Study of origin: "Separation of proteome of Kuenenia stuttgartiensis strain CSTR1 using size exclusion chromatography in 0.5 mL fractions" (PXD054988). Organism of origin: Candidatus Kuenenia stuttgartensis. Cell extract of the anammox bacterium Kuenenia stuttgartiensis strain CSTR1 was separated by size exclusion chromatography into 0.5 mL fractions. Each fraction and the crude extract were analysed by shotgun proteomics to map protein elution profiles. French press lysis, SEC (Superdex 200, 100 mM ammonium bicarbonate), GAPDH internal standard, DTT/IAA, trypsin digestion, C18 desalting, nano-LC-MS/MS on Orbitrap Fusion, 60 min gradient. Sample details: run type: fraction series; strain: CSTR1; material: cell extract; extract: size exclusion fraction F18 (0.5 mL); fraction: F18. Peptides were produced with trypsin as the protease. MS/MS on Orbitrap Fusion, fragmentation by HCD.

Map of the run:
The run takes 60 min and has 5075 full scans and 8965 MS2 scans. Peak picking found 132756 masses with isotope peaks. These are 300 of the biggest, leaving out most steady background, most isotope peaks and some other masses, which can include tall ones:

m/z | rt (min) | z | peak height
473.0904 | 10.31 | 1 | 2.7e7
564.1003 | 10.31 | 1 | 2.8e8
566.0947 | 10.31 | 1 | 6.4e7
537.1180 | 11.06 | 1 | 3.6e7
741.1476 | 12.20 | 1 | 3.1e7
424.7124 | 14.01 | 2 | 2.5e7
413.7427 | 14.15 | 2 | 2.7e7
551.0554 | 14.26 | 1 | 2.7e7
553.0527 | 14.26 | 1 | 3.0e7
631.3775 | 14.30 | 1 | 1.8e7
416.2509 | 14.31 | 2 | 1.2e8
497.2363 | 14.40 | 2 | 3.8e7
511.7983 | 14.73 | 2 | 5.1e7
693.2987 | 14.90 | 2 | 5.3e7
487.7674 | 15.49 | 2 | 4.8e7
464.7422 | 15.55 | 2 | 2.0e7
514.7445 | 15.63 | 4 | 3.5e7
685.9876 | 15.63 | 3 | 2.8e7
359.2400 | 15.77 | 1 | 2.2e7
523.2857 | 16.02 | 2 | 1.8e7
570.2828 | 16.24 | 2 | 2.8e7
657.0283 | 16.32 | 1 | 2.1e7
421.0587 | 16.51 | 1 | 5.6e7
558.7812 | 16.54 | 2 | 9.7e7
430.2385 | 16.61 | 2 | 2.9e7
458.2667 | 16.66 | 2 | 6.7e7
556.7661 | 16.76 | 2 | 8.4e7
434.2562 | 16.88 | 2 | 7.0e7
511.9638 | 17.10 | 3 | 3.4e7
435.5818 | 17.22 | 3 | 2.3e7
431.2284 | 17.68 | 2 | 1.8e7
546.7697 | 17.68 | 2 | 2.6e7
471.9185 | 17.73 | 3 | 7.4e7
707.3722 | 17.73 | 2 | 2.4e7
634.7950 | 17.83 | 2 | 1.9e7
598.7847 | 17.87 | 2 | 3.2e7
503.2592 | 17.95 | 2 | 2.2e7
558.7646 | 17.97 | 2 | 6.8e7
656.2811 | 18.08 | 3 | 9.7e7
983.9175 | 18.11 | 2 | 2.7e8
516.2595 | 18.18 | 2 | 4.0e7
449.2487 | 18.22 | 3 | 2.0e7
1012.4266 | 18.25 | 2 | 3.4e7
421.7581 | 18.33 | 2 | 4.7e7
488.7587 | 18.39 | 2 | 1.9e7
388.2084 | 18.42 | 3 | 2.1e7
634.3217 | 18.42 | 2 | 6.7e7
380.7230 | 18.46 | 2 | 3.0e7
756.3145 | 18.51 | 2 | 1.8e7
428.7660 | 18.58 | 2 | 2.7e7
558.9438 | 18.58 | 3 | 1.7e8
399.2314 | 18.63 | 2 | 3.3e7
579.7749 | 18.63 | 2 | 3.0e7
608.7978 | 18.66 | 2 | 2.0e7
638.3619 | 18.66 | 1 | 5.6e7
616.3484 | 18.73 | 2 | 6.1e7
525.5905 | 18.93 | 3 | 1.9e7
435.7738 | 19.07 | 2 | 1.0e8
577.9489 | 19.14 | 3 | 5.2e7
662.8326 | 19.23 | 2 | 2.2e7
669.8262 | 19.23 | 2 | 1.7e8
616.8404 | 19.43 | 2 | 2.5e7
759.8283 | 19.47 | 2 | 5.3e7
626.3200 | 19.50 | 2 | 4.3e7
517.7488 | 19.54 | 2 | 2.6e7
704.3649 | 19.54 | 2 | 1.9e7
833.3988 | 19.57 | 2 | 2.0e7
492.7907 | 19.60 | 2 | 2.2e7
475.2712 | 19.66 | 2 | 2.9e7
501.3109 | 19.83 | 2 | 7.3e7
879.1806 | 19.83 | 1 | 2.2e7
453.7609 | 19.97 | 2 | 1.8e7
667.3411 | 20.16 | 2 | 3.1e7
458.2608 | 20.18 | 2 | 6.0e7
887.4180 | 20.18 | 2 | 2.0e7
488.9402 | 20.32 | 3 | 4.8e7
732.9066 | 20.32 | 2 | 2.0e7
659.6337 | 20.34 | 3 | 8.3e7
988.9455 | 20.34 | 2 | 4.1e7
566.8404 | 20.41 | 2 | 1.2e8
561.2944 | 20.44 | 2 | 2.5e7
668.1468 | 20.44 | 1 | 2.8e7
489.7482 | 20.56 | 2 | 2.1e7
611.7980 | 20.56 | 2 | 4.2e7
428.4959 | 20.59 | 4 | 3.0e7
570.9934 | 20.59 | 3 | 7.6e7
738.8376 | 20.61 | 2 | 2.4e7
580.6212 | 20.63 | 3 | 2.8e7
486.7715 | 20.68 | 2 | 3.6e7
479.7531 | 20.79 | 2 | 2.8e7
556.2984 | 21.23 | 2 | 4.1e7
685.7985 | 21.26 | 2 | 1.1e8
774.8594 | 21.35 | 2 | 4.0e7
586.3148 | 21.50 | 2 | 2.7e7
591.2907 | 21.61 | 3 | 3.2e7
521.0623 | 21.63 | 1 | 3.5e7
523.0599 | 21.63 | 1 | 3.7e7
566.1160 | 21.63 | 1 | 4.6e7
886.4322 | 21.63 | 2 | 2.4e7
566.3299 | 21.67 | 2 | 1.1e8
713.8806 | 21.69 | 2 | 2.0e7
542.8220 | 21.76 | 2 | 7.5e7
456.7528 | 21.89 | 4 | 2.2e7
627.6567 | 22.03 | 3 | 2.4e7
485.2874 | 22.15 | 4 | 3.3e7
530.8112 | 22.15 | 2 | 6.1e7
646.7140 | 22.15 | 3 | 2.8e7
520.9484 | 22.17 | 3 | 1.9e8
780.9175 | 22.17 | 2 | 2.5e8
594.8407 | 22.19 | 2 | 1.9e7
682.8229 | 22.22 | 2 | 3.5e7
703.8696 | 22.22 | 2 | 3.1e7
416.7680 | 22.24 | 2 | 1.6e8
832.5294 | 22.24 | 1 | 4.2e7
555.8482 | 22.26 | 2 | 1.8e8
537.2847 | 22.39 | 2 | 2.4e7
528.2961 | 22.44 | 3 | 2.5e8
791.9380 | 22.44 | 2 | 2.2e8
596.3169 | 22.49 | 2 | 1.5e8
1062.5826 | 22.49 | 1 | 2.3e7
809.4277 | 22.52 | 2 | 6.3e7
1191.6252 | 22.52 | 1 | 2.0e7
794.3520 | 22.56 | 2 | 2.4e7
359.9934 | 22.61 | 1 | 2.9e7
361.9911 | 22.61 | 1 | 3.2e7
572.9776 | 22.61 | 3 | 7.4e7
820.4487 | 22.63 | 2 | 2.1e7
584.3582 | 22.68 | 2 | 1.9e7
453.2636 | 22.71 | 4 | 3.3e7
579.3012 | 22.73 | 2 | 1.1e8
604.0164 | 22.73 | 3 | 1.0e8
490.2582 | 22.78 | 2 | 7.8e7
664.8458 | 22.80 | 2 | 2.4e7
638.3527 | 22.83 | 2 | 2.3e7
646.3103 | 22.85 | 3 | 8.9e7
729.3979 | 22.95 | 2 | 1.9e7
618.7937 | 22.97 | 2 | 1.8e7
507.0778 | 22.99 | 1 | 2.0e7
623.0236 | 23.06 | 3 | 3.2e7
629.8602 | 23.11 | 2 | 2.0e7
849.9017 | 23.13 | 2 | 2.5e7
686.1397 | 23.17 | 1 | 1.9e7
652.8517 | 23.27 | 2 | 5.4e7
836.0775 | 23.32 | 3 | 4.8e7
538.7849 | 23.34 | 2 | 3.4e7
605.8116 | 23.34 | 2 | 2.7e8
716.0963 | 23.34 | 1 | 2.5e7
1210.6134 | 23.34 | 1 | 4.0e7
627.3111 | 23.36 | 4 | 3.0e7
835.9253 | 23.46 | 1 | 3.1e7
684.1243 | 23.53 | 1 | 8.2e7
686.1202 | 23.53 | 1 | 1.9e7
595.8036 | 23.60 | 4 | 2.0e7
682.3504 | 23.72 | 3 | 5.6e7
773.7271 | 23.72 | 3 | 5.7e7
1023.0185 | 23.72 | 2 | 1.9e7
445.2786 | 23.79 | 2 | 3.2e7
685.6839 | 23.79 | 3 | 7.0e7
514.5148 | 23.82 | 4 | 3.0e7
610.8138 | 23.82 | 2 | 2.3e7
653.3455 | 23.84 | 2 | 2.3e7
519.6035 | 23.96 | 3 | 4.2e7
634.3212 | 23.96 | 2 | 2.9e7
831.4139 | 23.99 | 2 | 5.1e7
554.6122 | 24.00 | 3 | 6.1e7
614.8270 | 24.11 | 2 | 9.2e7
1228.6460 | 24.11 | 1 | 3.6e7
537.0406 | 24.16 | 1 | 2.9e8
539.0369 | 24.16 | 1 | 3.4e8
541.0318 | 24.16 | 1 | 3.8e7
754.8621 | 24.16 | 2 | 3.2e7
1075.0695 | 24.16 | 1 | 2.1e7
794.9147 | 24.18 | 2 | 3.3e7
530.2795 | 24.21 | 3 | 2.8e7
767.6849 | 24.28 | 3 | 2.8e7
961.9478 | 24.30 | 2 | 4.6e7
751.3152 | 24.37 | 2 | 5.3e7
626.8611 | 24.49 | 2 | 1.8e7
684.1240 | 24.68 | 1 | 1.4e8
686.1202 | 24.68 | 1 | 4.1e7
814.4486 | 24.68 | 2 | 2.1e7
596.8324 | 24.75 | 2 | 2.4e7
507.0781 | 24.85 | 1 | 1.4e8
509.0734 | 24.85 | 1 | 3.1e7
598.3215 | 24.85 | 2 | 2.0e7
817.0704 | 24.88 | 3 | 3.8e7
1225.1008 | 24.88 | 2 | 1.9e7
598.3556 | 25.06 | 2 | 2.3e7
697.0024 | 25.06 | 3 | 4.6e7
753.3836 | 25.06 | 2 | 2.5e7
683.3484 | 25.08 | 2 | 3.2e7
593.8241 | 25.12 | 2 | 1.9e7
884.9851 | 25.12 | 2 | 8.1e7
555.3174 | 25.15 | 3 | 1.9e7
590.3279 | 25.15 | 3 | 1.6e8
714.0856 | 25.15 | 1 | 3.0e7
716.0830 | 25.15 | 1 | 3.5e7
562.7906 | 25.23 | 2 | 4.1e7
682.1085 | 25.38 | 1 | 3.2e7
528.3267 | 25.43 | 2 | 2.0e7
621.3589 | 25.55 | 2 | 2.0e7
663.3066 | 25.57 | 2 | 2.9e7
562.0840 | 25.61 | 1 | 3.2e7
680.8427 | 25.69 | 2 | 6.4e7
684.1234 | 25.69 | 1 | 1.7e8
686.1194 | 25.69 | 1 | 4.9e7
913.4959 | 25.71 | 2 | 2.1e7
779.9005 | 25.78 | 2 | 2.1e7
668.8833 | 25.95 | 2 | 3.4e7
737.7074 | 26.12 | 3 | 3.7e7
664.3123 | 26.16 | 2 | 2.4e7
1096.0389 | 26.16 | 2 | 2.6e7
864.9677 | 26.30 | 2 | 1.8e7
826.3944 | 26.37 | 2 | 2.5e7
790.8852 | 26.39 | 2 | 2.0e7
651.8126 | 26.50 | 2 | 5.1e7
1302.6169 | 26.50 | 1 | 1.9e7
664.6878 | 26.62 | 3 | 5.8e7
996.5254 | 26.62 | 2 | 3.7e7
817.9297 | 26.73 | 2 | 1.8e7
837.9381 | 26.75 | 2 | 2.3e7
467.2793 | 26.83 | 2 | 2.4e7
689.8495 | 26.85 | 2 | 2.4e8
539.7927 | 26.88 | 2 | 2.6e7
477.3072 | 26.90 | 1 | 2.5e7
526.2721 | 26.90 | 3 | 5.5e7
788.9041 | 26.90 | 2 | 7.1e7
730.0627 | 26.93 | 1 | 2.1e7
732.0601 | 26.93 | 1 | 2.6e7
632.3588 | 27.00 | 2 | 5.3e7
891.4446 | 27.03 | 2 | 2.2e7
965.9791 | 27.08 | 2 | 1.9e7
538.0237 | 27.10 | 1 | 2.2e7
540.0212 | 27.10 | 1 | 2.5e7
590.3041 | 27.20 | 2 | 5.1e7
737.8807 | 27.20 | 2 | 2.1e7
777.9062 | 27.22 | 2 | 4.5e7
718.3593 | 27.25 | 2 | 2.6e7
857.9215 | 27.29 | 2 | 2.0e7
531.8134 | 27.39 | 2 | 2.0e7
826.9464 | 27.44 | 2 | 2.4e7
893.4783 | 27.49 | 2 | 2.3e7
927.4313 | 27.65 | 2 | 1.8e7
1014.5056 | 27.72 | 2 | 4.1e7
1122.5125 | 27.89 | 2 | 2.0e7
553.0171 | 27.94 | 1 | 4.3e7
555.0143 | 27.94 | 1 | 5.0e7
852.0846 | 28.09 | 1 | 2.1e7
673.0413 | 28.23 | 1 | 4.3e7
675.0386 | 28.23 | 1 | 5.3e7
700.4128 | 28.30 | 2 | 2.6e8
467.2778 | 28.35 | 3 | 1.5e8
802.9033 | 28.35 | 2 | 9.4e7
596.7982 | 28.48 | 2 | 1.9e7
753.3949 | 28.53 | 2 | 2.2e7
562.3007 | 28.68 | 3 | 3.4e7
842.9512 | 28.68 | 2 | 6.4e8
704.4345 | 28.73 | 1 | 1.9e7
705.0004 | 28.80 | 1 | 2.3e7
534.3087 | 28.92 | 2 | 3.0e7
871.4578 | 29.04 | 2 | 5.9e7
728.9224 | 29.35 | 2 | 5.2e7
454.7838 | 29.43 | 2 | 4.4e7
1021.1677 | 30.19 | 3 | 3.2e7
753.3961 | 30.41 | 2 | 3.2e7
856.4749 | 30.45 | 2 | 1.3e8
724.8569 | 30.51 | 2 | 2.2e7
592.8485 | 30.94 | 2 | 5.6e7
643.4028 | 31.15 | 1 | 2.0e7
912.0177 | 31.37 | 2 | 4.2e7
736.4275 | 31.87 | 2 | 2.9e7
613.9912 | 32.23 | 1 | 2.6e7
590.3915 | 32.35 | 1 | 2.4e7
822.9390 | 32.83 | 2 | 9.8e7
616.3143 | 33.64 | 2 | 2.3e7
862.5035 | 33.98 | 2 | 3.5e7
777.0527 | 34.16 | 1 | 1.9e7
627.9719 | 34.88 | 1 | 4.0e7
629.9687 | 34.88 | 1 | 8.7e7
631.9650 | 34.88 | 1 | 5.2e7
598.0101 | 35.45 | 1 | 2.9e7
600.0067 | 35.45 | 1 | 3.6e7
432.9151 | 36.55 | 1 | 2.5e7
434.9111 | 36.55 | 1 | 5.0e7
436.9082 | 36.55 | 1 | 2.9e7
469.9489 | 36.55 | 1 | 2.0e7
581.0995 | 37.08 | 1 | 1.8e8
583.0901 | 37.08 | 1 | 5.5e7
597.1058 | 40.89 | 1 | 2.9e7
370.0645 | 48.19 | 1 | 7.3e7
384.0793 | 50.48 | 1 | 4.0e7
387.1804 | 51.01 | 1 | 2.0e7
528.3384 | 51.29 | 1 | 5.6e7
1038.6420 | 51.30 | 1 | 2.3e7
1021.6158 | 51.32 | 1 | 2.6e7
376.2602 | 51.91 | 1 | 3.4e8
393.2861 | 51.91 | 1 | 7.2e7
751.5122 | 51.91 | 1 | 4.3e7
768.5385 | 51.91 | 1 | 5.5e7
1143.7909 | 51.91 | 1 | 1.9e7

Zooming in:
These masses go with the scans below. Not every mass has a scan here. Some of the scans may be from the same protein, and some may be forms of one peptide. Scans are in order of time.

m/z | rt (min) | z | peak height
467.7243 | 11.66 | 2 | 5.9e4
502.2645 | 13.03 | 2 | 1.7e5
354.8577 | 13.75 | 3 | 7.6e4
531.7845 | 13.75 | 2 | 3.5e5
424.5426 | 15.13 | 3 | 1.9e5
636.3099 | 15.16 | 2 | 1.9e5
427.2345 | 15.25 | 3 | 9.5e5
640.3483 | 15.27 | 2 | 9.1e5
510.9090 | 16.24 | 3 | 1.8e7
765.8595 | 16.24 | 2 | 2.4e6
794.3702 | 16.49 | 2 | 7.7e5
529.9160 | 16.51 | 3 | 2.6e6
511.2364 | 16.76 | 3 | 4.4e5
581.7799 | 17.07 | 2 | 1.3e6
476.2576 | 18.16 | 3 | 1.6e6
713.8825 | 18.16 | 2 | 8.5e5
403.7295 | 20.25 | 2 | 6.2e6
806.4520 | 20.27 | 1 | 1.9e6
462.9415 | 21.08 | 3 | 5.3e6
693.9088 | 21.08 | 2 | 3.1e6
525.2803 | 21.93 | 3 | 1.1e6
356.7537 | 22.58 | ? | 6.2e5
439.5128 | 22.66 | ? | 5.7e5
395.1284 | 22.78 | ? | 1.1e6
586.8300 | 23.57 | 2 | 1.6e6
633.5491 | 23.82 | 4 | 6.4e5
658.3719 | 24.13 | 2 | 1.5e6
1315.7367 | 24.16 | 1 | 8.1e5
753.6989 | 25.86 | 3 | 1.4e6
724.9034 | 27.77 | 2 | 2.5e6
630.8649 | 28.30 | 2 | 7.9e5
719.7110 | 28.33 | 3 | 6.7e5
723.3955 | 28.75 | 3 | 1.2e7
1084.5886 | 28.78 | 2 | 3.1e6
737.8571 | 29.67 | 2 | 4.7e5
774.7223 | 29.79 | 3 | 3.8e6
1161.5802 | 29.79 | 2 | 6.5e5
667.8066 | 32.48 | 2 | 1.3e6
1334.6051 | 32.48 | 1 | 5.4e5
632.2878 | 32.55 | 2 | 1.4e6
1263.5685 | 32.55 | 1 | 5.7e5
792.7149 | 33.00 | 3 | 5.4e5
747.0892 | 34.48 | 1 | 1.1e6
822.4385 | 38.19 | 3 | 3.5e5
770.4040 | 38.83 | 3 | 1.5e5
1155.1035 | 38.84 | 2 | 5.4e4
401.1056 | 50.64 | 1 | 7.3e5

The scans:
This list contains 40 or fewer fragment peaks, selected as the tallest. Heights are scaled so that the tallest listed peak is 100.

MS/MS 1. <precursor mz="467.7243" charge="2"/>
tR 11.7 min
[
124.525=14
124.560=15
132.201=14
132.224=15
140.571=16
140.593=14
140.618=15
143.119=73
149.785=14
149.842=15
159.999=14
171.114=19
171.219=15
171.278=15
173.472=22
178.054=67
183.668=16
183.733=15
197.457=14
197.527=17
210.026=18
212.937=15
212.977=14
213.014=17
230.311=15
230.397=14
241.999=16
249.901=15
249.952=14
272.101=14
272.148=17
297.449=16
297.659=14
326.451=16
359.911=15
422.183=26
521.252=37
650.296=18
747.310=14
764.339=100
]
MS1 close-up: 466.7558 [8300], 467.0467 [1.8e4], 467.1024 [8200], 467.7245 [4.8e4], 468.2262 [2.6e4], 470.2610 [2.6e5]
Rank 1: AVNEVC(cam)SR
P(correct): 0.98
What each peak is:
143.119 a2
171.114 b2
422.183 y3
521.252 y4
650.296 y5
747.310 y6-17
764.339 y6

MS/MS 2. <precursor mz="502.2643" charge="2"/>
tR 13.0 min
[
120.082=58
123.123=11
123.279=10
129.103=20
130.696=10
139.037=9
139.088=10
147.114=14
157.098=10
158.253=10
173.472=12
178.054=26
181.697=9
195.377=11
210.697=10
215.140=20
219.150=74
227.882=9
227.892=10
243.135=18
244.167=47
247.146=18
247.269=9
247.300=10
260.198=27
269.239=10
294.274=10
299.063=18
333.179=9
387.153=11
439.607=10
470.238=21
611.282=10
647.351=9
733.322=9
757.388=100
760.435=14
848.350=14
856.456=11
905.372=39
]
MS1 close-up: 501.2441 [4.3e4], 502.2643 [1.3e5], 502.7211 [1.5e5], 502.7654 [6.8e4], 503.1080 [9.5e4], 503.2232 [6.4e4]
Rank 1: FVSTVHGEK
P(correct): 0.99
What each peak is:
120.082 imm(F)
129.103 y1-18
147.114 y1
219.150 a2
247.146 b2
333.179 y3
470.238 y4
757.388 y7
856.456 y8

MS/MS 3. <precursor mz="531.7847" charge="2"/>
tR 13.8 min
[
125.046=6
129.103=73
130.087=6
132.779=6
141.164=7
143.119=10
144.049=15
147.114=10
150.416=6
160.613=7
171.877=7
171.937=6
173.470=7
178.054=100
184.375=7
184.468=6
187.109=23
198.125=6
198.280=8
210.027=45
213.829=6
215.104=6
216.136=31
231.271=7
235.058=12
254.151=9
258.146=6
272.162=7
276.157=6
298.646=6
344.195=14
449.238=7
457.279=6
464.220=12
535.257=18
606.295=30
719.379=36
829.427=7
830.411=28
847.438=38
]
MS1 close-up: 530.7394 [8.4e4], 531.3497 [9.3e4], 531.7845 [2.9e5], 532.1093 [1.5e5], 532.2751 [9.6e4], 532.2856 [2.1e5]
Rank 1: SKQLAAGMEK
P(correct): 0.99
What each peak is:
129.103 y1-18
130.087 y1-17
147.114 y1
198.125 b2-18
216.136 b2
258.146 y2-18
276.157 y2
344.195 b3
457.279 b4
464.220 y4
535.257 y5
606.295 y6
719.379 y7
829.427 y8-18
830.411 y8-17
847.438 y8

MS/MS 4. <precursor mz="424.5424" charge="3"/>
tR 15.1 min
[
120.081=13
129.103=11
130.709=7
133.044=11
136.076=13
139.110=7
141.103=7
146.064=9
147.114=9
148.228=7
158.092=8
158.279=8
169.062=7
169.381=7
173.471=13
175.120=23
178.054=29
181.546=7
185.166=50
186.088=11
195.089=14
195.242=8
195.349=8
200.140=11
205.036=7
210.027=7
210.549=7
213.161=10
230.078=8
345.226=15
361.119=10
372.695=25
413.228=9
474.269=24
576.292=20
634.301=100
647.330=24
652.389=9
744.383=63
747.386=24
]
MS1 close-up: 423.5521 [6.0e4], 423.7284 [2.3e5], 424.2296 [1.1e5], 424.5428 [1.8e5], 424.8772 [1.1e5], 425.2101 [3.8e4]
Rank 1: NDANIPAYHTR
P(correct): 0.99
What each peak is:
136.076 imm(Y)
158.092 y1-17
175.120 y1
230.078 b2
372.695 y6(2+)
413.228 y3
576.292 y4
647.330 y5
744.383 y6

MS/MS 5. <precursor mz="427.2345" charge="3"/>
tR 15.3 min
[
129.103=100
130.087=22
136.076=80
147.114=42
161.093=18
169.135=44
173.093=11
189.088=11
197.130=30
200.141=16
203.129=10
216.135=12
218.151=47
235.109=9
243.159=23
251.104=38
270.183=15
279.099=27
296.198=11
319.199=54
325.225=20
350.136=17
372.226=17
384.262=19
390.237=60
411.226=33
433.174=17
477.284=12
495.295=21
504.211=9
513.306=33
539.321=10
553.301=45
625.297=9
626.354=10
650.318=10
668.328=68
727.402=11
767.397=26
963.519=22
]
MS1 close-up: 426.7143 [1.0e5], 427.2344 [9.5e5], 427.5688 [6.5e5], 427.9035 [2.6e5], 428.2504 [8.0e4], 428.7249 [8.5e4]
Rank 1: TSKPVVDYATAK
P(correct): 0.99
What each peak is:
129.103 y1-18
130.087 y1-17
136.076 imm(Y)
147.114 y1
161.093 a2
169.135 PV-28 internal
173.093 AT internal
189.088 b2
197.130 PV internal
200.141 y2-18
216.135 SK internal
218.151 y2
235.109 YA internal
251.104 DY-28 internal
279.099 DY internal
296.198 PVV internal
319.199 y3
325.225 KPV internal
350.136 DYA internal
372.226 y4-18
390.237 y4
411.226 PVVD internal
495.295 b5-18
513.306 b5
553.301 y5
650.318 y6-18
668.328 y6
727.402 b7
767.397 y7
963.519 y9

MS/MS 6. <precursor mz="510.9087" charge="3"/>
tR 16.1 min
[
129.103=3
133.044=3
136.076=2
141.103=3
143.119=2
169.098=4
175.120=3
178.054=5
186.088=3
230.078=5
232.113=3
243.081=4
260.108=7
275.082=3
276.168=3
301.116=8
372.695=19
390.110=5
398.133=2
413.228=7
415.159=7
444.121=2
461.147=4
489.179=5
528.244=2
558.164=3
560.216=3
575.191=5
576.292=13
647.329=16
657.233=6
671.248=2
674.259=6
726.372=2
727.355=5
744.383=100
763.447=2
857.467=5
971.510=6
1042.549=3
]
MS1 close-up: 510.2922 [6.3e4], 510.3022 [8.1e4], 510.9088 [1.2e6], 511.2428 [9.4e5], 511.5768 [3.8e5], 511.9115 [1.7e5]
Compared with scan 4, this peptide measures about 259.10 Da heavier. Recurring here: scan 4's y1, y3, y4, y5, y6 and y6(2+). Shifted by that mass: that scan's b2 to 489.179 (b4 here).
Rank 1: VC(cam)NDANIPAYHTR
P(correct): 0.99
What each peak is:
133.044 imm(C(cam))
136.076 imm(Y)
141.103 PA-28 internal
169.098 PA internal
175.120 y1
186.088 AN internal
230.078 ND internal
232.113 a2
260.108 b2
275.082 C(cam)N internal
276.168 y2
301.116 NDA internal
372.695 y6(2+)
390.110 C(cam)ND internal
413.228 y3
415.159 NDAN internal
461.147 C(cam)NDA internal
489.179 b4
560.216 b5
576.292 y4
647.329 y5
657.233 b6-17
674.259 b6
726.372 y6-18
727.355 y6-17
744.383 y6
857.467 y7
971.510 y8
1042.549 y9

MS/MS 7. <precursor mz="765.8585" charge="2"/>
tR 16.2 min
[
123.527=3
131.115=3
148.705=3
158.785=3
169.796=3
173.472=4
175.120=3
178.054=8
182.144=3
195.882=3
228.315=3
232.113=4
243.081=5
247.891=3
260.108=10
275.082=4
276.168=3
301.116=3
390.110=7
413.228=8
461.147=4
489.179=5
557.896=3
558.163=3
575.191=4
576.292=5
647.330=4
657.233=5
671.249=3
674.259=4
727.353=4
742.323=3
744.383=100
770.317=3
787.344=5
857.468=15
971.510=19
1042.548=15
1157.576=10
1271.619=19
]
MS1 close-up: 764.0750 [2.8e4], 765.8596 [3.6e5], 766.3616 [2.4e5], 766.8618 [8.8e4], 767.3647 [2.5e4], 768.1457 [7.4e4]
The same neutral mass as scan 6, in a different charge state and at about the same time. The peaks in common include scan 6's y2, y3, y4, y5, y6, y7, y8 and y9.
Rank 1: VC(cam)NDANIPAYHTR
P(correct): 0.99
What each peak is:
175.120 y1
232.113 a2
260.108 b2
275.082 C(cam)N internal
276.168 y2
301.116 NDA internal
390.110 C(cam)ND internal
413.228 y3
461.147 C(cam)NDA internal
489.179 b4
576.292 y4
647.330 y5
657.233 b6-17
674.259 b6
727.353 y6-17
744.383 y6
770.317 b7-17
787.344 b7
857.468 y7
971.510 y8
1042.548 y9
1157.576 y10
1271.619 y11

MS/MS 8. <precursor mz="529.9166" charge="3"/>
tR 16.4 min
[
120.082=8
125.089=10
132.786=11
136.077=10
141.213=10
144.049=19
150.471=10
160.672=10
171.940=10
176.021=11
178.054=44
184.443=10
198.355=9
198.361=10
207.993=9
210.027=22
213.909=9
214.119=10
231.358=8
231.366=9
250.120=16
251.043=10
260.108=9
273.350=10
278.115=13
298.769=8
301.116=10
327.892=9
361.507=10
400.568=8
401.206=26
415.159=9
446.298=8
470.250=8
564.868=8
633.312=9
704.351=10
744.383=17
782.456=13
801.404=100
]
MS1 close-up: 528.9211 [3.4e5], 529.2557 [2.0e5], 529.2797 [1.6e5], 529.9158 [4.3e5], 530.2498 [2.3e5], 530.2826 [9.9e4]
Rank 1: VC(cam)NDANIPAYH(cam)TR
P(correct): 0.40
Other contenders: other, probability 0.60
What each peak is:
136.077 imm(Y)
260.108 b2
301.116 NDA internal
401.206 y6(2+)
415.159 NDAN internal
470.250 y3
633.312 y4
704.351 y5
801.404 y6

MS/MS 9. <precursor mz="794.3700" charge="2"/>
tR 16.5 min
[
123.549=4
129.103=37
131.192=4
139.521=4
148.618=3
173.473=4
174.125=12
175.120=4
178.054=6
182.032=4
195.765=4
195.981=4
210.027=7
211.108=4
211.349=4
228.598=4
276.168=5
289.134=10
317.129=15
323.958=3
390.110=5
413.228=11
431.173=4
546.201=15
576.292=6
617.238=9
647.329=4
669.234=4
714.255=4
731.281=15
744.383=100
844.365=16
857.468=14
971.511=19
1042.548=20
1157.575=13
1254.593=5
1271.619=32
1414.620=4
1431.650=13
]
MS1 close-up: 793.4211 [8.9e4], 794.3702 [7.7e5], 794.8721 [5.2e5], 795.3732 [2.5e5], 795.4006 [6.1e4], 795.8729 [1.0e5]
Relative to scan 6, this peptide measures about 57.02 Da heavier. Shared peaks include that scan's y2, y3, y4, y5, y6, y7, y8 and y9. Shifted by that mass: that scan's b2 to 317.129, b4 to 546.201, b5 to 617.238, b6 to 731.281.
Rank 1: (cam)-VC(cam)NDANIPAYHTR
P(correct): 0.85
Other contenders: other, probability 0.15
What each peak is:
129.103 a1
175.120 y1
276.168 y2
289.134 a2
317.129 b2
390.110 C(cam)ND internal
413.228 y3
431.173 b3
546.201 b4
576.292 y4
617.238 b5
647.329 y5
714.255 b6-17
731.281 b6
744.383 y6
844.365 b7
857.468 y7
971.511 y8
1042.548 y9
1157.575 y10
1254.593 y11-17
1271.619 y11
1414.620 y12-17
1431.650 y12

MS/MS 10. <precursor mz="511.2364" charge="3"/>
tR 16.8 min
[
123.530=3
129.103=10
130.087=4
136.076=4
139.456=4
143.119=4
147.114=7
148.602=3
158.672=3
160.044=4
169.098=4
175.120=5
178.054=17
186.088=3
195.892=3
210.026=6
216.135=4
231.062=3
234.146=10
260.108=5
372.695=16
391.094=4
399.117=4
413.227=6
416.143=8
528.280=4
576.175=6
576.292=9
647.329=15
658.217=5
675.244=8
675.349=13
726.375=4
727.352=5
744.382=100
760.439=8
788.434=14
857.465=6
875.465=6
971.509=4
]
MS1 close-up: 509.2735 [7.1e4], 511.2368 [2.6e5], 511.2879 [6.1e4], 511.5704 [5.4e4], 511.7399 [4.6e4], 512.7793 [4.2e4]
Relative to scan 6, this peptide measures about 0.98 Da heavier. Shared peaks include that scan's y1, y3, y4, y5, y6, y6(2+), y7 and y8. Shifted by that mass: scan 6's b6 to 675.244.
Rank 1: VC(cam)N(deam)DANIPAYHTR
P(correct): 0.90
Other contenders: VC(cam)NDAN(deam)IPAYHTR, probability 0.05
What each peak is (top candidate):
136.076 imm(Y)
169.098 PA internal
175.120 y1
186.088 AN internal
231.062 N(deam)D internal
260.108 b2
372.695 y6(2+)
391.094 C(cam)N(deam)D internal
413.227 y3
416.143 N(deam)DAN internal
576.292 y4
647.329 y5
658.217 b6-17
675.244 b6
726.375 y6-18
727.352 y6-17
744.382 y6
857.465 y7
971.509 y8

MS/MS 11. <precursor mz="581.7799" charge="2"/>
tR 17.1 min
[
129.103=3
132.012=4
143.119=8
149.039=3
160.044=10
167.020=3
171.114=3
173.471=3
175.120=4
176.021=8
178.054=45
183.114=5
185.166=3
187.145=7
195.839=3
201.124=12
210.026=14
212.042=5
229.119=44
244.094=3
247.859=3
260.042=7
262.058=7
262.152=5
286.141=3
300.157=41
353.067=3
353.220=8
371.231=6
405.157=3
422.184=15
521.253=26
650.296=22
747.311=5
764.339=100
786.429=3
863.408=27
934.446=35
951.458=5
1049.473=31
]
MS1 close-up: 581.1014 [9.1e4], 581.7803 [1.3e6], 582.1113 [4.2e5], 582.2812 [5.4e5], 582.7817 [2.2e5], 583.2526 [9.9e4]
Against scan 1, the neutral mass is about 228.11 Da heavier. Recurring here: scan 1's y3, y4, y5 and y6.
Rank 1: IDAVNEVC(cam)SR
P(correct): 0.99
What each peak is:
143.119 AV-28 internal
171.114 AV internal
175.120 y1
201.124 a2
229.119 b2
244.094 NE internal
262.152 y2
286.141 DAV internal
300.157 b3
405.157 y3-17
422.184 y3
521.253 y4
650.296 y5
747.311 y6-17
764.339 y6
863.408 y7
934.446 y8
1049.473 y9

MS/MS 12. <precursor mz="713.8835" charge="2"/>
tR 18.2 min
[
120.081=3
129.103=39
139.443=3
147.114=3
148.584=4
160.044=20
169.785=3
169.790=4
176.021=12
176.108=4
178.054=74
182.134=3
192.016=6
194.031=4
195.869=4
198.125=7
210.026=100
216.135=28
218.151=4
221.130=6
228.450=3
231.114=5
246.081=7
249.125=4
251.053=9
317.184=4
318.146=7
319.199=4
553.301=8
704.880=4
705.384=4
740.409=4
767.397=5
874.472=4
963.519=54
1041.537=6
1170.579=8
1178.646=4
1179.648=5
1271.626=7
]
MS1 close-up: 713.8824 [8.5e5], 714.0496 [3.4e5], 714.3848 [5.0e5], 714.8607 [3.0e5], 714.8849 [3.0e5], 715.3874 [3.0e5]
Against scan 5, this peptide measures about 147.07 Da heavier. Shared peaks include scan 5's y1, y2, y3, y5, y7 and y9. Moved by the same mass: scan 5's b7 to 874.472 (b8 here).
Rank 1: FTSKPVVDYATAK
P(correct): 0.99
What each peak is:
120.081 imm(F)
129.103 y1-18
147.114 y1
218.151 y2
221.130 a2
231.114 b2-18
249.125 b2
317.184 TSK internal
318.146 b3-18
319.199 y3
553.301 y5
704.880 parent-18(2+)
705.384 parent-18(2+) iso1
767.397 y7
874.472 b8
963.519 y9
1178.646 y11
1179.648 y11 iso1

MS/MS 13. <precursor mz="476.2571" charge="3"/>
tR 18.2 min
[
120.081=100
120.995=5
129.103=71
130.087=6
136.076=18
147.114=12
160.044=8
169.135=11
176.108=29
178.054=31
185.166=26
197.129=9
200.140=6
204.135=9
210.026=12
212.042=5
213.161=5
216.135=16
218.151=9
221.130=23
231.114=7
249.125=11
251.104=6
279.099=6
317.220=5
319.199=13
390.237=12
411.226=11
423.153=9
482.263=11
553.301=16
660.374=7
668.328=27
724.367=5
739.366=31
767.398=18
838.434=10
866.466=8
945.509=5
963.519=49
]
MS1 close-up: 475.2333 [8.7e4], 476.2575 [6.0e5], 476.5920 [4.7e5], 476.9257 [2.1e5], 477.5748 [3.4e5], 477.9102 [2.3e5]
The same neutral mass as scan 12, in a different charge state and at about the same time. The peaks in common include that scan's b2, y1, y2, y3, y5, y7 and y9.
Rank 1: FTSKPVVDYATAK
P(correct): 0.99
What each peak is:
120.081 imm(F)
129.103 y1-18
130.087 y1-17
136.076 imm(Y)
147.114 y1
169.135 PV-28 internal
197.129 PV internal
200.140 y2-18
216.135 SK internal
218.151 y2
221.130 a2
231.114 b2-18
249.125 b2
251.104 DY-28 internal
279.099 DY internal
319.199 y3
390.237 y4
411.226 PVVD internal
482.263 y9(2+)
553.301 y5
660.374 b6
668.328 y6
767.398 y7
866.466 y8
945.509 y9-18
963.519 y9

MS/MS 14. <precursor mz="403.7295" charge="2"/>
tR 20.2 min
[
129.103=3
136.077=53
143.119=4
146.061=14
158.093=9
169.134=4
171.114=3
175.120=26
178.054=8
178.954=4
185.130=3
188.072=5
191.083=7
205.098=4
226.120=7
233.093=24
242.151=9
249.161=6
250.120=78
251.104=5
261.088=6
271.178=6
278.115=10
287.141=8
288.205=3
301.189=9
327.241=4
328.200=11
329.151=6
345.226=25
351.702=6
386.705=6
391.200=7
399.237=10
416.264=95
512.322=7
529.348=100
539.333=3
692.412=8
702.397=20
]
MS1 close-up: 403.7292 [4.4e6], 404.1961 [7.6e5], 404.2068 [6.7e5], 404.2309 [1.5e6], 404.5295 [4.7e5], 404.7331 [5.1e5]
Rank 1: NYLAGLR
P(correct): 0.99
What each peak is:
136.077 imm(Y)
143.119 GL-28 internal
158.093 y1-17
171.114 GL internal
175.120 y1
185.130 LA internal
242.151 LAG internal
250.120 a2
261.088 b2-17
271.178 y2-17
278.115 b2
288.205 y2
328.200 y3-17
345.226 y3
391.200 b3
399.237 y4-17
416.264 y4
512.322 y5-17
529.348 y5
692.412 y6

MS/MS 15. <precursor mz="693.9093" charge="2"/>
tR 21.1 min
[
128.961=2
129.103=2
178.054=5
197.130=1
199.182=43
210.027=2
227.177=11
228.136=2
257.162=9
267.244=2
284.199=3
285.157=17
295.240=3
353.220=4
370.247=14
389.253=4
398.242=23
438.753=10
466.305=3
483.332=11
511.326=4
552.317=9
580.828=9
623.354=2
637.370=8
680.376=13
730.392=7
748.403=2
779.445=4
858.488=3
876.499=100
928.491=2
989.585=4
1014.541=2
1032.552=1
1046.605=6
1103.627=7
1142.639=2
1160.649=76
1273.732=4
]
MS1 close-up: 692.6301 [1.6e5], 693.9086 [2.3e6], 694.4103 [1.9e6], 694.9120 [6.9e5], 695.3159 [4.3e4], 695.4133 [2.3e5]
Rank 1: IIGGGLPVGAYGGKK
P(correct): 0.99
What each peak is:
129.103 y1-18
197.130 PV internal
199.182 a2
227.177 b2
228.136 IGG internal
284.199 b3
285.157 IGGG internal
370.247 a5
389.253 y4
398.242 b5
438.753 y9(2+)
483.332 a6
511.326 b6
552.317 y5
580.828 y13(2+)
623.354 y6
637.370 y14(2+)
680.376 y7
779.445 y8
876.499 y9
989.585 y10
1046.605 y11
1103.627 y12
1160.649 y13
1273.732 y14

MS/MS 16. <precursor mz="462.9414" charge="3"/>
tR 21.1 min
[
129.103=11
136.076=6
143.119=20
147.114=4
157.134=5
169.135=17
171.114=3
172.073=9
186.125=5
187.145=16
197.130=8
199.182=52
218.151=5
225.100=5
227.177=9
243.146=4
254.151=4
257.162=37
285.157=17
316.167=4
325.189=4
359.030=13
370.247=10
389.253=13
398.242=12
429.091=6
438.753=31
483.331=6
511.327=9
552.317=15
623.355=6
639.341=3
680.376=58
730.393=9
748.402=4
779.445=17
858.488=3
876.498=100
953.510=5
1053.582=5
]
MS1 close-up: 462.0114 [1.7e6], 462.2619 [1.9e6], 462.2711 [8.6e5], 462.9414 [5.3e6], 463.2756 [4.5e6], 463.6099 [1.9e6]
Same neutral mass as scan 15, in a different charge state and at about the same time. Recurring here: that scan's b6, y4, y5, y6, y7, y8, y9 and y9(2+).
Rank 1: IIGGGLPVGAYGGKK
P(correct): 0.99
What each peak is:
129.103 y1-18
136.076 imm(Y)
143.119 IG-28 internal
147.114 y1
169.135 PV-28 internal
171.114 IG internal
172.073 GGG internal
186.125 GK internal
197.130 PV internal
199.182 a2
227.177 b2
243.146 GGK internal
254.151 PVG internal
285.157 IGGG internal
325.189 GGLP internal
370.247 a5
389.253 y4
398.242 b5
438.753 y9(2+)
483.331 a6
511.327 b6
552.317 y5
623.355 y6
680.376 y7
779.445 y8
876.498 y9

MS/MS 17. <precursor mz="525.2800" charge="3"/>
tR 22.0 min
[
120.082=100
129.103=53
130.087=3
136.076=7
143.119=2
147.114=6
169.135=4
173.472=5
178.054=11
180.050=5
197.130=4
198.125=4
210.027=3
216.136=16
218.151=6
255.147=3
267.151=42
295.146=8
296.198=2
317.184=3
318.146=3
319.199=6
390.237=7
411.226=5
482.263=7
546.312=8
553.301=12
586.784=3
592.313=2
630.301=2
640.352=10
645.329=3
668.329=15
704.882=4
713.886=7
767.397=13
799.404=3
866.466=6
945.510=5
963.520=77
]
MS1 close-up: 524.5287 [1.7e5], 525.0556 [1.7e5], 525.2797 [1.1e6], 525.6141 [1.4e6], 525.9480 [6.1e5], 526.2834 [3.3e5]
Relative to scan 12, the neutral mass is about 147.07 Da heavier. Recurring here: scan 12's y1, y2, y3, y5, y7 and y9.
Rank 1: FFTSKPVVDYATAK
P(correct): 0.99
What each peak is:
120.082 imm(F)
129.103 y1-18
130.087 y1-17
136.076 imm(Y)
147.114 y1
169.135 PV-28 internal
197.130 PV internal
198.125 SK-18 internal
216.136 SK internal
218.151 y2
267.151 a2
295.146 b2
296.198 PVV internal
317.184 TSK internal
319.199 y3
390.237 y4
411.226 PVVD internal
482.263 y9(2+)
546.312 y10(2+)
553.301 y5
640.352 y12(2+)
645.329 PVVDYA internal
668.329 y6
704.882 y13-18(2+)
713.886 y13(2+)
767.397 y7
866.466 y8
945.510 y9-18
963.520 y9

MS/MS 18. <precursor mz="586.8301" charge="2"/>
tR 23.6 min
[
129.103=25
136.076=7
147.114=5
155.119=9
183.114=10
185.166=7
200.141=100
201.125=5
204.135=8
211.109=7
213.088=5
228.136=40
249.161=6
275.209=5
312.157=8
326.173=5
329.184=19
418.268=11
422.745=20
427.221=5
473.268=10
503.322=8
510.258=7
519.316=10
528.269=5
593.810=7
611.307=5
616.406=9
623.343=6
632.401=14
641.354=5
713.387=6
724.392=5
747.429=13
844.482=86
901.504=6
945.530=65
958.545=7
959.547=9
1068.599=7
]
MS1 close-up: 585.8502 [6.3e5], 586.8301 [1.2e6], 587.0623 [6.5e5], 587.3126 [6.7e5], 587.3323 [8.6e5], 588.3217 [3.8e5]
Rank 1: NITPDLTTLGK
P(correct): 0.99
What each peak is:
129.103 y1-18
147.114 y1
200.141 a2
204.135 y2
211.109 b2-17
213.088 PD internal
228.136 b2
312.157 b3-17
326.173 PDL internal
329.184 b3
418.268 y4
422.745 y8(2+)
427.221 ITPD internal
473.268 y9(2+)
519.316 y5
528.269 PDLTT internal
632.401 y6
641.354 PDLTTL internal
747.429 y7
844.482 y8
945.530 y9

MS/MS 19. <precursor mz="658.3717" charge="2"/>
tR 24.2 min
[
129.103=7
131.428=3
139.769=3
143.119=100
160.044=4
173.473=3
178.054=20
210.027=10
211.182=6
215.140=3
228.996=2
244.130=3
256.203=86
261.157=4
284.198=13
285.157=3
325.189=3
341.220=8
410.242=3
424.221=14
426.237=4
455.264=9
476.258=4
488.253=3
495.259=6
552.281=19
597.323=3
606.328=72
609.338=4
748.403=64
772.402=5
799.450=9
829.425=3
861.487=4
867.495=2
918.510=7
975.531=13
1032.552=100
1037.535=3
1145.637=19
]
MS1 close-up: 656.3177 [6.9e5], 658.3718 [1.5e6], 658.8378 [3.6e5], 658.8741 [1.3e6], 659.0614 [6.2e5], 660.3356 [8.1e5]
Relative to scan 15, the neutral mass is about 71.08 Da lighter. Moved by the same mass: that scan's y6 to 552.281, y10 to 918.510, y11 to 975.531, y12 to 1032.552.
Rank 1: (cam)-IIGGGLPVGAYGGK
P(correct): 0.85
Other contenders: other, probability 0.15
What each peak is:
129.103 y1-18
143.119 a1
244.130 y3-17
256.203 a2
261.157 y3
284.198 b2
285.157 IGGG internal
325.189 GGLP internal
341.220 b3
424.221 y4
455.264 b5
488.253 PVGAY internal
495.259 y5
552.281 y6
748.403 y8
861.487 y9
918.510 y10
975.531 y11
1032.552 y12
1145.637 y13

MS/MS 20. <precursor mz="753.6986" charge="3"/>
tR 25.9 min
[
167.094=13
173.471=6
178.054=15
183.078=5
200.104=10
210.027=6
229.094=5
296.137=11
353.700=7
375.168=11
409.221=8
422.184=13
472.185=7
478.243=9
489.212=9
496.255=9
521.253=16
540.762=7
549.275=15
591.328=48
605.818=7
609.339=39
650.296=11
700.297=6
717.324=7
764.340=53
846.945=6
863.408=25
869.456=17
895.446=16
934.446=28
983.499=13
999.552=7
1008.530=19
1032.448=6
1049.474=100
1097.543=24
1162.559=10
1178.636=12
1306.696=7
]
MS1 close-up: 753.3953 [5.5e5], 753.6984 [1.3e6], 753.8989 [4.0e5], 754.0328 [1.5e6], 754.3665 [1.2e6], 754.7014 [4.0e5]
Rank 1: (cam)-HTISLPYNNIDAVNEVC(cam)SR
P(correct): 0.40
Other contenders: H(cam)TISLPYNNIDAVNEVC(cam)SR, probability 0.30; other, probability 0.30
What each peak is (top candidate):
167.094 a1
229.094 NN internal
296.137 b2
353.700 b6(2+)
375.168 PYN internal
409.221 b3
422.184 y3
478.243 b4-18
489.212 PYNN internal
496.255 b4
521.253 y4
540.762 b9-17(2+)
549.275 b9(2+)
591.328 b5-18
605.818 b10(2+)
609.339 b5
650.296 y5
717.324 PYNNID internal
764.340 y6
863.408 y7
869.456 b7
934.446 y8
983.499 b8
1032.448 y9-17
1049.474 y9
1097.543 b9
1162.559 y10

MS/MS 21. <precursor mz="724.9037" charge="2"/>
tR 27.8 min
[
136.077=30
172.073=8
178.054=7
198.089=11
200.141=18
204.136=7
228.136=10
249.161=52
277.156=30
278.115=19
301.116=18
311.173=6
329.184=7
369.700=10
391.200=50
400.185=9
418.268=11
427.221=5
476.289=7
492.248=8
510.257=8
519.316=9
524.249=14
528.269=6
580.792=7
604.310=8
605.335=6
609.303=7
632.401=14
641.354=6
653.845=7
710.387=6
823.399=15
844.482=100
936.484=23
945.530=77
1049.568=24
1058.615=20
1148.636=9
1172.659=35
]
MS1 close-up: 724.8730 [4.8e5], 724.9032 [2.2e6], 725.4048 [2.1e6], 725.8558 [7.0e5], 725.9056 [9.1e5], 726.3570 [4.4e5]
Compared with scan 18, the neutral mass is about 276.15 Da heavier. Shared peaks include scan 18's y2, y4, y5, y6, y8 and y9. Shifted by that mass: scan 18's b3 to 605.335 (b5 here).
Rank 1: LYNITPDLTTLGK
P(correct): 0.99
What each peak is:
136.077 imm(Y)
200.141 NI-28 internal
204.136 y2
228.136 NI internal
249.161 a2
277.156 b2
278.115 YN internal
311.173 NIT-18 internal
329.184 NIT internal
391.200 b3
418.268 y4
427.221 ITPD internal
492.248 YNIT internal
519.316 y5
528.269 PDLTT internal
605.335 b5
632.401 y6
641.354 PDLTTL internal
844.482 y8
945.530 y9
1058.615 y10
1172.659 y11

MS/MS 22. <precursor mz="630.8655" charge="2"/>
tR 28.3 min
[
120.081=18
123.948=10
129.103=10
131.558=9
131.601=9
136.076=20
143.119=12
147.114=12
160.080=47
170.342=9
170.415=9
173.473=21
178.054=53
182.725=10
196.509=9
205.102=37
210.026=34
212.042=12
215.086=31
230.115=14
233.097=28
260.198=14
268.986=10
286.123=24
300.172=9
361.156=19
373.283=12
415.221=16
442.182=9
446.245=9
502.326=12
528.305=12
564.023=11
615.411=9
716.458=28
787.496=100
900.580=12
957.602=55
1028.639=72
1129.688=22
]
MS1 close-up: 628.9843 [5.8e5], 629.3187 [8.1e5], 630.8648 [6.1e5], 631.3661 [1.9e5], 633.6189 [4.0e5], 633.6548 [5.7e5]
Rank 1: MTAGIATLEILK
P(correct): 0.99
What each peak is:
129.103 y1-18
147.114 y1
205.102 a2
215.086 b2-18
230.115 TAG internal
233.097 b2
260.198 y2
286.123 b3-18
361.156 b4
373.283 y3
415.221 ATLE internal
502.326 y4
615.411 y5
716.458 y6
787.496 y7
900.580 y8
957.602 y9
1028.639 y10
1129.688 y11

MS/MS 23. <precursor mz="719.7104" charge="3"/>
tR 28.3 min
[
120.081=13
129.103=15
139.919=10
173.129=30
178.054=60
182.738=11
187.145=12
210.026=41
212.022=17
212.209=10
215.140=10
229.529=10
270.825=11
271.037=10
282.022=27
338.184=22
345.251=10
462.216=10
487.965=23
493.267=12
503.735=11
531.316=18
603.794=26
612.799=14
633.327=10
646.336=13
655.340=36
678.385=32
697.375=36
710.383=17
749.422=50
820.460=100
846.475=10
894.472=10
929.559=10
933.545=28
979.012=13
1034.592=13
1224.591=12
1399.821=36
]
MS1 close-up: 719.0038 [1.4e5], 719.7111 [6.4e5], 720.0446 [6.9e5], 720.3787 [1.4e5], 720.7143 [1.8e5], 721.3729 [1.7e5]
Rank 1: TVHGEKEINDTIAAFGEVVK
P(correct): 0.99
What each peak is:
120.081 imm(F)
129.103 y1-18
173.129 y3(2+)
187.145 TI-28 internal
215.140 TI internal
338.184 b3
345.251 y3
531.316 y5
603.794 b11-18(2+)
612.799 b11(2+)
678.385 y6
749.422 y7
820.460 y8
894.472 b8
933.545 y9
979.012 y18(2+)
1034.592 y10
1224.591 b11

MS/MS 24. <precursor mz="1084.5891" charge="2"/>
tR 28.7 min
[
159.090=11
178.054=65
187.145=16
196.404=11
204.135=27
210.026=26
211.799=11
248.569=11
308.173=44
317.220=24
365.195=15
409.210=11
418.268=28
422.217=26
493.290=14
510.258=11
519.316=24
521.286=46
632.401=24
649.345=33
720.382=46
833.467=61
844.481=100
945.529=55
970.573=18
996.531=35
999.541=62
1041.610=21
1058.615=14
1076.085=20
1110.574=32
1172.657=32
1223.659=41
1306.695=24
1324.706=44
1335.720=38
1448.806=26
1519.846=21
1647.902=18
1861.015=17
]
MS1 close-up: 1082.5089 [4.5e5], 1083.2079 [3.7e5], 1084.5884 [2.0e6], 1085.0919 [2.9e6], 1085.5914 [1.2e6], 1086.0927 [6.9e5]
Relative to scan 21, this peptide measures about 719.37 Da heavier. Shared peaks include that scan's y2, y4, y5, y6, y8, y9, y10 and y11. Shifted by that mass: that scan's b2 to 996.531 (b10 here), b3 to 1110.574 (b11 here), b5 to 1324.706 (b13 here).
Rank 1: VAHGGVQALYNITPDLTTLGK
P(correct): 0.99
What each peak is:
204.135 y2
308.173 b3
317.220 y3
365.195 b4
418.268 y4
422.217 b5
493.290 a6
519.316 y5
521.286 b6
632.401 y6
649.345 b7
720.382 b8
833.467 b9
844.481 y8
945.529 y9
996.531 b10
999.541 y19(2+)
1058.615 y10
1076.085 parent-17(2+)
1110.574 b11
1172.657 y11
1223.659 b12
1306.695 b13-18
1324.706 b13
1335.720 y12
1448.806 y13
1519.846 y14
1647.902 y15
1861.015 y18

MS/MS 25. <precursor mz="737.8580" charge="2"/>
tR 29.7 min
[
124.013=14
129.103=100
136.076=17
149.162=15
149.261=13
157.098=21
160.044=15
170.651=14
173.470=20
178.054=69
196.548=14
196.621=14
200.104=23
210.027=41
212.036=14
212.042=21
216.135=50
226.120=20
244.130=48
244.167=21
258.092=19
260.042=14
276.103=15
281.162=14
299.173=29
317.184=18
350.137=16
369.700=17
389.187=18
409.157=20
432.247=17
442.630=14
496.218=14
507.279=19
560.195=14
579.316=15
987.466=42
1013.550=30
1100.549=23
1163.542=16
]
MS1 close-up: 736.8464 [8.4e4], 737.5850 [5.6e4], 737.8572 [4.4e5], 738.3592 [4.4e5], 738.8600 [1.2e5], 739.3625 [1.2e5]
Rank 1: VGSMLC(cam)TFFTSKP
P(correct): 0.99
What each peak is:
129.103 a2
157.098 b2
216.135 a3
226.120 b3-18
244.130 b3
244.167 y2
258.092 GSM-18 internal
276.103 GSM internal
299.173 TSK-18 internal
317.184 TSK internal
389.187 GSML internal
409.157 C(cam)TF internal
432.247 y4
579.316 y5
987.466 y8
1100.549 y9

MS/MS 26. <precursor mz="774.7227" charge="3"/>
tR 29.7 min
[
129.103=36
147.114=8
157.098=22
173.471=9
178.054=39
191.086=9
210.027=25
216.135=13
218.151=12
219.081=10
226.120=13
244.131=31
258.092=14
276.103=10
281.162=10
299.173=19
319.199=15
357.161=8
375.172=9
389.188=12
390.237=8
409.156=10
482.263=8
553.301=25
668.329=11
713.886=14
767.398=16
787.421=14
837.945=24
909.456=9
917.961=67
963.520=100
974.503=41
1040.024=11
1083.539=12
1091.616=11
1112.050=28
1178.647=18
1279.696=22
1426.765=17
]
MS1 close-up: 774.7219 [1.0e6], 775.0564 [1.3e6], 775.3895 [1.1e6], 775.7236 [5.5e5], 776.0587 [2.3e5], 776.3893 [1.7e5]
Against scan 17, this peptide measures about 748.33 Da heavier. The peaks in common include scan 17's y3, y4, y5, y6, y7, y9, y9(2+) and y13(2+).
Rank 1: VGSMLC(cam)TFFTSKPVVDYATAK
P(correct): 0.99
What each peak is:
129.103 a2
147.114 y1
157.098 b2
191.086 SM-28 internal
216.135 a3
218.151 y2
219.081 SM internal
226.120 b3-18
244.131 b3
258.092 GSM-18 internal
276.103 GSM internal
319.199 y3
357.161 b4-18
375.172 b4
389.188 GSML internal
390.237 y4
409.156 C(cam)TF internal
482.263 y9(2+)
553.301 y5
668.329 y6
713.886 y13(2+)
767.398 y7
787.421 y14(2+)
837.945 y15(2+)
909.456 y16-17(2+)
917.961 y16(2+)
963.520 y9
974.503 y17(2+)
1040.024 y18(2+)
1083.539 y19(2+)
1091.616 y10
1112.050 y20(2+)
1178.647 y11
1279.696 y12
1426.765 y13

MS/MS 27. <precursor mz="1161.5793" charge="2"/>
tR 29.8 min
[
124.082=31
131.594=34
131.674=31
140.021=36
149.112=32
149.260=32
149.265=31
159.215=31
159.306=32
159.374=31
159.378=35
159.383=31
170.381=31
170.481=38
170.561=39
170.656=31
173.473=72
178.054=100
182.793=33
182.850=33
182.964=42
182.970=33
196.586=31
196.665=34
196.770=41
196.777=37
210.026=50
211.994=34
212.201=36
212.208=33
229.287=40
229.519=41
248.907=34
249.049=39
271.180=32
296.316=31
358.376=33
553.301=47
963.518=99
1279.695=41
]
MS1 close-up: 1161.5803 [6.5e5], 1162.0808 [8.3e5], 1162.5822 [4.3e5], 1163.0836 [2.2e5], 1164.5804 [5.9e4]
The same neutral mass as scan 26, in a different charge state and at about the same time. Shared peaks include that scan's y5, y9 and y12.
Rank 1: VGSMLC(cam)TFFTSKPVVDYATAK
P(correct): 0.60
Other contenders: other, probability 0.40
What each peak is:
553.301 y5
963.518 y9
1279.695 y12

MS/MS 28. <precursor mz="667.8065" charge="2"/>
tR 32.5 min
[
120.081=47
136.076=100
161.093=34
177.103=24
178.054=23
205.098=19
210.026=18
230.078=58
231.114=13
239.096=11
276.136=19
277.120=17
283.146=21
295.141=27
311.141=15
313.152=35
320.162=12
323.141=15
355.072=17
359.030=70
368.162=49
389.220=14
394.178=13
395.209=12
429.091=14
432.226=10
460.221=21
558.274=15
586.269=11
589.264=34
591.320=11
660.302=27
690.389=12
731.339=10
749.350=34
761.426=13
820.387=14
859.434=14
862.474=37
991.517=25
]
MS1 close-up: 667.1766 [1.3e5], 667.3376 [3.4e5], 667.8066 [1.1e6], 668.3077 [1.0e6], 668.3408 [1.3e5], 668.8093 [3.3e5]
Rank 1: GFYFAPSQFEAA
P(correct): 0.85
Other contenders: other, probability 0.15
What each peak is:
120.081 imm(F)
136.076 imm(Y)
161.093 y2
177.103 a2
205.098 b2
295.141 PSQ-18 internal
313.152 PSQ internal
368.162 b3
460.221 PSQF internal
558.274 a5
586.269 b5
589.264 PSQFE internal
660.302 PSQFEA internal
731.339 y7-18
749.350 y7
820.387 y8

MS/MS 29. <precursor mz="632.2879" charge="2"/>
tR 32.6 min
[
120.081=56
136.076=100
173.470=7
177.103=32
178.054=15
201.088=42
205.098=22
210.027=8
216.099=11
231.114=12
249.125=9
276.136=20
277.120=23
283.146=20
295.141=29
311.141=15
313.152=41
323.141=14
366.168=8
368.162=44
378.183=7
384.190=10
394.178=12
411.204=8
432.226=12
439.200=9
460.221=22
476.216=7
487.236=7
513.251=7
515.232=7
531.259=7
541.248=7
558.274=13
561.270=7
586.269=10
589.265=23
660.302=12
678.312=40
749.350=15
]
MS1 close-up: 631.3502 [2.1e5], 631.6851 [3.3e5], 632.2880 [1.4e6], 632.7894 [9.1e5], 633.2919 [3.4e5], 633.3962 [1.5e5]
Relative to scan 28, the neutral mass is about 71.04 Da lighter. Recurring here: scan 28's b2, b3 and b5. Moved by the same mass: that scan's y7 to 678.312 (y6 here), y8 to 749.350 (y7 here).
Rank 1: GFYFAPSQFEA
P(correct): 0.99
What each peak is:
120.081 imm(F)
136.076 imm(Y)
177.103 a2
201.088 y2-18
205.098 b2
216.099 SQ internal
249.125 FE-28 internal
276.136 QF internal
277.120 FE internal
283.146 FY-28 internal
295.141 PSQ-18 internal
311.141 FY internal
313.152 PSQ internal
366.168 y3
368.162 b3
384.190 APSQ internal
460.221 PSQF internal
476.216 y4-18
487.236 a4
515.232 b4
558.274 a5
586.269 b5
589.265 PSQFE internal
660.302 y6-18
678.312 y6
749.350 y7

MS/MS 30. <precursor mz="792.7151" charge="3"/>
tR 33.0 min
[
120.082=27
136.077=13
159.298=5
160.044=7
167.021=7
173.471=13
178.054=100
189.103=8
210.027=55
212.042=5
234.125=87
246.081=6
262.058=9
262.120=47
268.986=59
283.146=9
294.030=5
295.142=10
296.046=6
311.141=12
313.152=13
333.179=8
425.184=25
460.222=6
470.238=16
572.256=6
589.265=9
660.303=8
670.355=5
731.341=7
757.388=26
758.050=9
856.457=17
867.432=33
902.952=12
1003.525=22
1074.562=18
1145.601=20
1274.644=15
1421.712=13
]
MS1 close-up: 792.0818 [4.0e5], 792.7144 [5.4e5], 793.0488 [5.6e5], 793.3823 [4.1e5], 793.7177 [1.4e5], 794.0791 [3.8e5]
Against scan 2, the neutral mass is about 1372.61 Da heavier. Recurring here: that scan's y3, y4, y7 and y8.
Rank 1: (cam)-GFYFAPSQFEAAFVSTVHGEK
P(correct): 0.70
Other contenders: other, probability 0.30
What each peak is:
120.082 imm(F)
136.077 imm(Y)
234.125 a2
262.120 b2
283.146 FY-28 internal
295.142 PSQ-18 internal
311.141 FY internal
313.152 PSQ internal
333.179 y3
425.184 b3
460.222 PSQF internal
470.238 y4
572.256 b4
589.265 PSQFE internal
660.303 PSQFEA internal
670.355 y6
757.388 y7
856.457 y8
867.432 y16(2+)
902.952 y17(2+)
1003.525 y9
1074.562 y10
1145.601 y11
1274.644 y12
1421.712 y13

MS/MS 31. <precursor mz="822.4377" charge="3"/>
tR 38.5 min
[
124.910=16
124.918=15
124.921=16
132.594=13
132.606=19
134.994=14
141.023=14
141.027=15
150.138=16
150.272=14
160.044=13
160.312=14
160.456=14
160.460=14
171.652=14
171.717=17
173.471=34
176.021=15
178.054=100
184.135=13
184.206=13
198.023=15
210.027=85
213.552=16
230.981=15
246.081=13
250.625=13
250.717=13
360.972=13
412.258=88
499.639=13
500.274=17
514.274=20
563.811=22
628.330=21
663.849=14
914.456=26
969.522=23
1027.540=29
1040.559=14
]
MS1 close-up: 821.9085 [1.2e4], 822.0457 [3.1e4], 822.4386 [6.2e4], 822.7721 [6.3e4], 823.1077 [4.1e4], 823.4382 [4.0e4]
Rank 1: RGNEIAC(cam)IIVEAVAGNMGVVPPAK
P(correct): 0.90
What each peak is:
412.258 y4
514.274 b9(2+)
563.811 b10(2+)
628.330 b11(2+)
663.849 b12(2+)
914.456 b8
969.522 y10
1027.540 b9
1040.559 y11

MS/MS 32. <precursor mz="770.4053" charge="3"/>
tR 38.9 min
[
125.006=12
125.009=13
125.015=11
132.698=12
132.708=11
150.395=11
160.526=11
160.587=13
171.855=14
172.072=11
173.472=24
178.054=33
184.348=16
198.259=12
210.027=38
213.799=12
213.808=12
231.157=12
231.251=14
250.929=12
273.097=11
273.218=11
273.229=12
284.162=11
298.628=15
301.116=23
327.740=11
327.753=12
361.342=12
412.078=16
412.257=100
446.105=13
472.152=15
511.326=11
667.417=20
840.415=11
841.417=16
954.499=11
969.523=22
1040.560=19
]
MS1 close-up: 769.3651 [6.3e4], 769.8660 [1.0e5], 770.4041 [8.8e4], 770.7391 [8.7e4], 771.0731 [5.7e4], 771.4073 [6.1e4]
Against scan 31, this peptide measures about 156.10 Da lighter. Shared peaks include that scan's y4, y10 and y11.
Rank 1: GNEIAC(cam)IIVEAVAGNMGVVPPAK
P(correct): 0.90
What each peak is:
172.072 b2
301.116 b3
412.257 y4
511.326 y5
667.417 y7
969.523 y10
1040.560 y11

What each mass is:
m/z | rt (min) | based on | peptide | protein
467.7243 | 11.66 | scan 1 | AVNEVC(cam)SR | hemL
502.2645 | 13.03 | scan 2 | FVSTVHGEK | hemL
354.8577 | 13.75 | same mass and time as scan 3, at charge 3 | SKQLAAGMEK | hemL
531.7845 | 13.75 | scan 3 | SKQLAAGMEK | hemL
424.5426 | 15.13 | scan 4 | NDANIPAYHTR | hemL
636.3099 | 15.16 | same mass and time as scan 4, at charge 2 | NDANIPAYHTR | hemL
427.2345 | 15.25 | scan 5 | TSKPVVDYATAK | hemL
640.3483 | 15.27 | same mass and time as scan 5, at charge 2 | TSKPVVDYATAK | hemL
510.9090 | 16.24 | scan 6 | VC(cam)NDANIPAYHTR | hemL
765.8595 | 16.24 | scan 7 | VC(cam)NDANIPAYHTR | hemL
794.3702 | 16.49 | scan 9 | (cam)-VC(cam)NDANIPAYHTR | hemL
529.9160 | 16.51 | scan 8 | VC(cam)NDANIPAYH(cam)TR (only a guess) | hemL, if the peptide is right
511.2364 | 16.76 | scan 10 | VC(cam)N(deam)DANIPAYHTR (site uncertain) | hemL
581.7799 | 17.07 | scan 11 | IDAVNEVC(cam)SR | hemL
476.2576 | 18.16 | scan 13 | FTSKPVVDYATAK | hemL
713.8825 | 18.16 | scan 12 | FTSKPVVDYATAK | hemL
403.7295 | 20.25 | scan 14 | NYLAGLR | hemL
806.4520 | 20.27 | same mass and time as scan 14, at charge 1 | NYLAGLR | hemL
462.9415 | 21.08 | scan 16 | IIGGGLPVGAYGGKK | hemL
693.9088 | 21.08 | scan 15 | IIGGGLPVGAYGGKK | hemL
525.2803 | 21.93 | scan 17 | FFTSKPVVDYATAK | hemL
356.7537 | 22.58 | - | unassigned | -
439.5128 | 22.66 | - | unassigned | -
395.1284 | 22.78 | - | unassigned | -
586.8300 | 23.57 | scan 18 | NITPDLTTLGK | hemL
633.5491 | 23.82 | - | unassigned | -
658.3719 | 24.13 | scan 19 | (cam)-IIGGGLPVGAYGGK | hemL
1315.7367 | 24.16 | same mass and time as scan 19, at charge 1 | (cam)-IIGGGLPVGAYGGK | hemL
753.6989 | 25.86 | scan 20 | (cam)-HTISLPYNNIDAVNEVC(cam)SR (only a guess) | hemL, if the peptide is right
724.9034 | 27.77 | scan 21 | LYNITPDLTTLGK | hemL
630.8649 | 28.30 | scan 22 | MTAGIATLEILK | hemL
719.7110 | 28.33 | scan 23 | TVHGEKEINDTIAAFGEVVK | hemL
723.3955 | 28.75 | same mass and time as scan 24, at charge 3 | VAHGGVQALYNITPDLTTLGK | hemL
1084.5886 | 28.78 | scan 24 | VAHGGVQALYNITPDLTTLGK | hemL
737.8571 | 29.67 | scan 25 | VGSMLC(cam)TFFTSKP | hemL
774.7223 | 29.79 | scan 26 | VGSMLC(cam)TFFTSKPVVDYATAK | hemL
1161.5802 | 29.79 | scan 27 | VGSMLC(cam)TFFTSKPVVDYATAK (uncertain) | hemL, if the peptide is right
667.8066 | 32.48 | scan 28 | GFYFAPSQFEAA | hemL
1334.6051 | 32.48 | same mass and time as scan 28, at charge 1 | GFYFAPSQFEAA | hemL
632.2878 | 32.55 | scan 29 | GFYFAPSQFEA | hemL
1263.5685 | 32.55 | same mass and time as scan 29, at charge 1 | GFYFAPSQFEA | hemL
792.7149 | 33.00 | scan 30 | (cam)-GFYFAPSQFEAAFVSTVHGEK (uncertain) | hemL, if the peptide is right
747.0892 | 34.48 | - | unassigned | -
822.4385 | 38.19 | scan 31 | RGNEIAC(cam)IIVEAVAGNMGVVPPAK | hemL
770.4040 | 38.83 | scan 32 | GNEIAC(cam)IIVEAVAGNMGVVPPAK | hemL
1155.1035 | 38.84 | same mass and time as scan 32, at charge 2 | GNEIAC(cam)IIVEAVAGNMGVVPPAK | hemL
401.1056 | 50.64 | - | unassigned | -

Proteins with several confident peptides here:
- Scans 1, 2, 3, 4, 5, 6, 7, 9, 10, 11, 12, 13, 14, 15, 16, 17, 18, 19, 21, 22, 23, 24, 25, 26, 28, 29, 31 and 32: 23 peptides of Glutamate-1-semialdehyde 2,1-aminomutase (hemL, Q1Q3G1, Kuenenia stuttgartiensis). These scans cover residues 213-253, 274-309, 334-345, 357-400 and 418-452 of its 454 residues. Scans 8, 20, 27 and 30 may belong here too.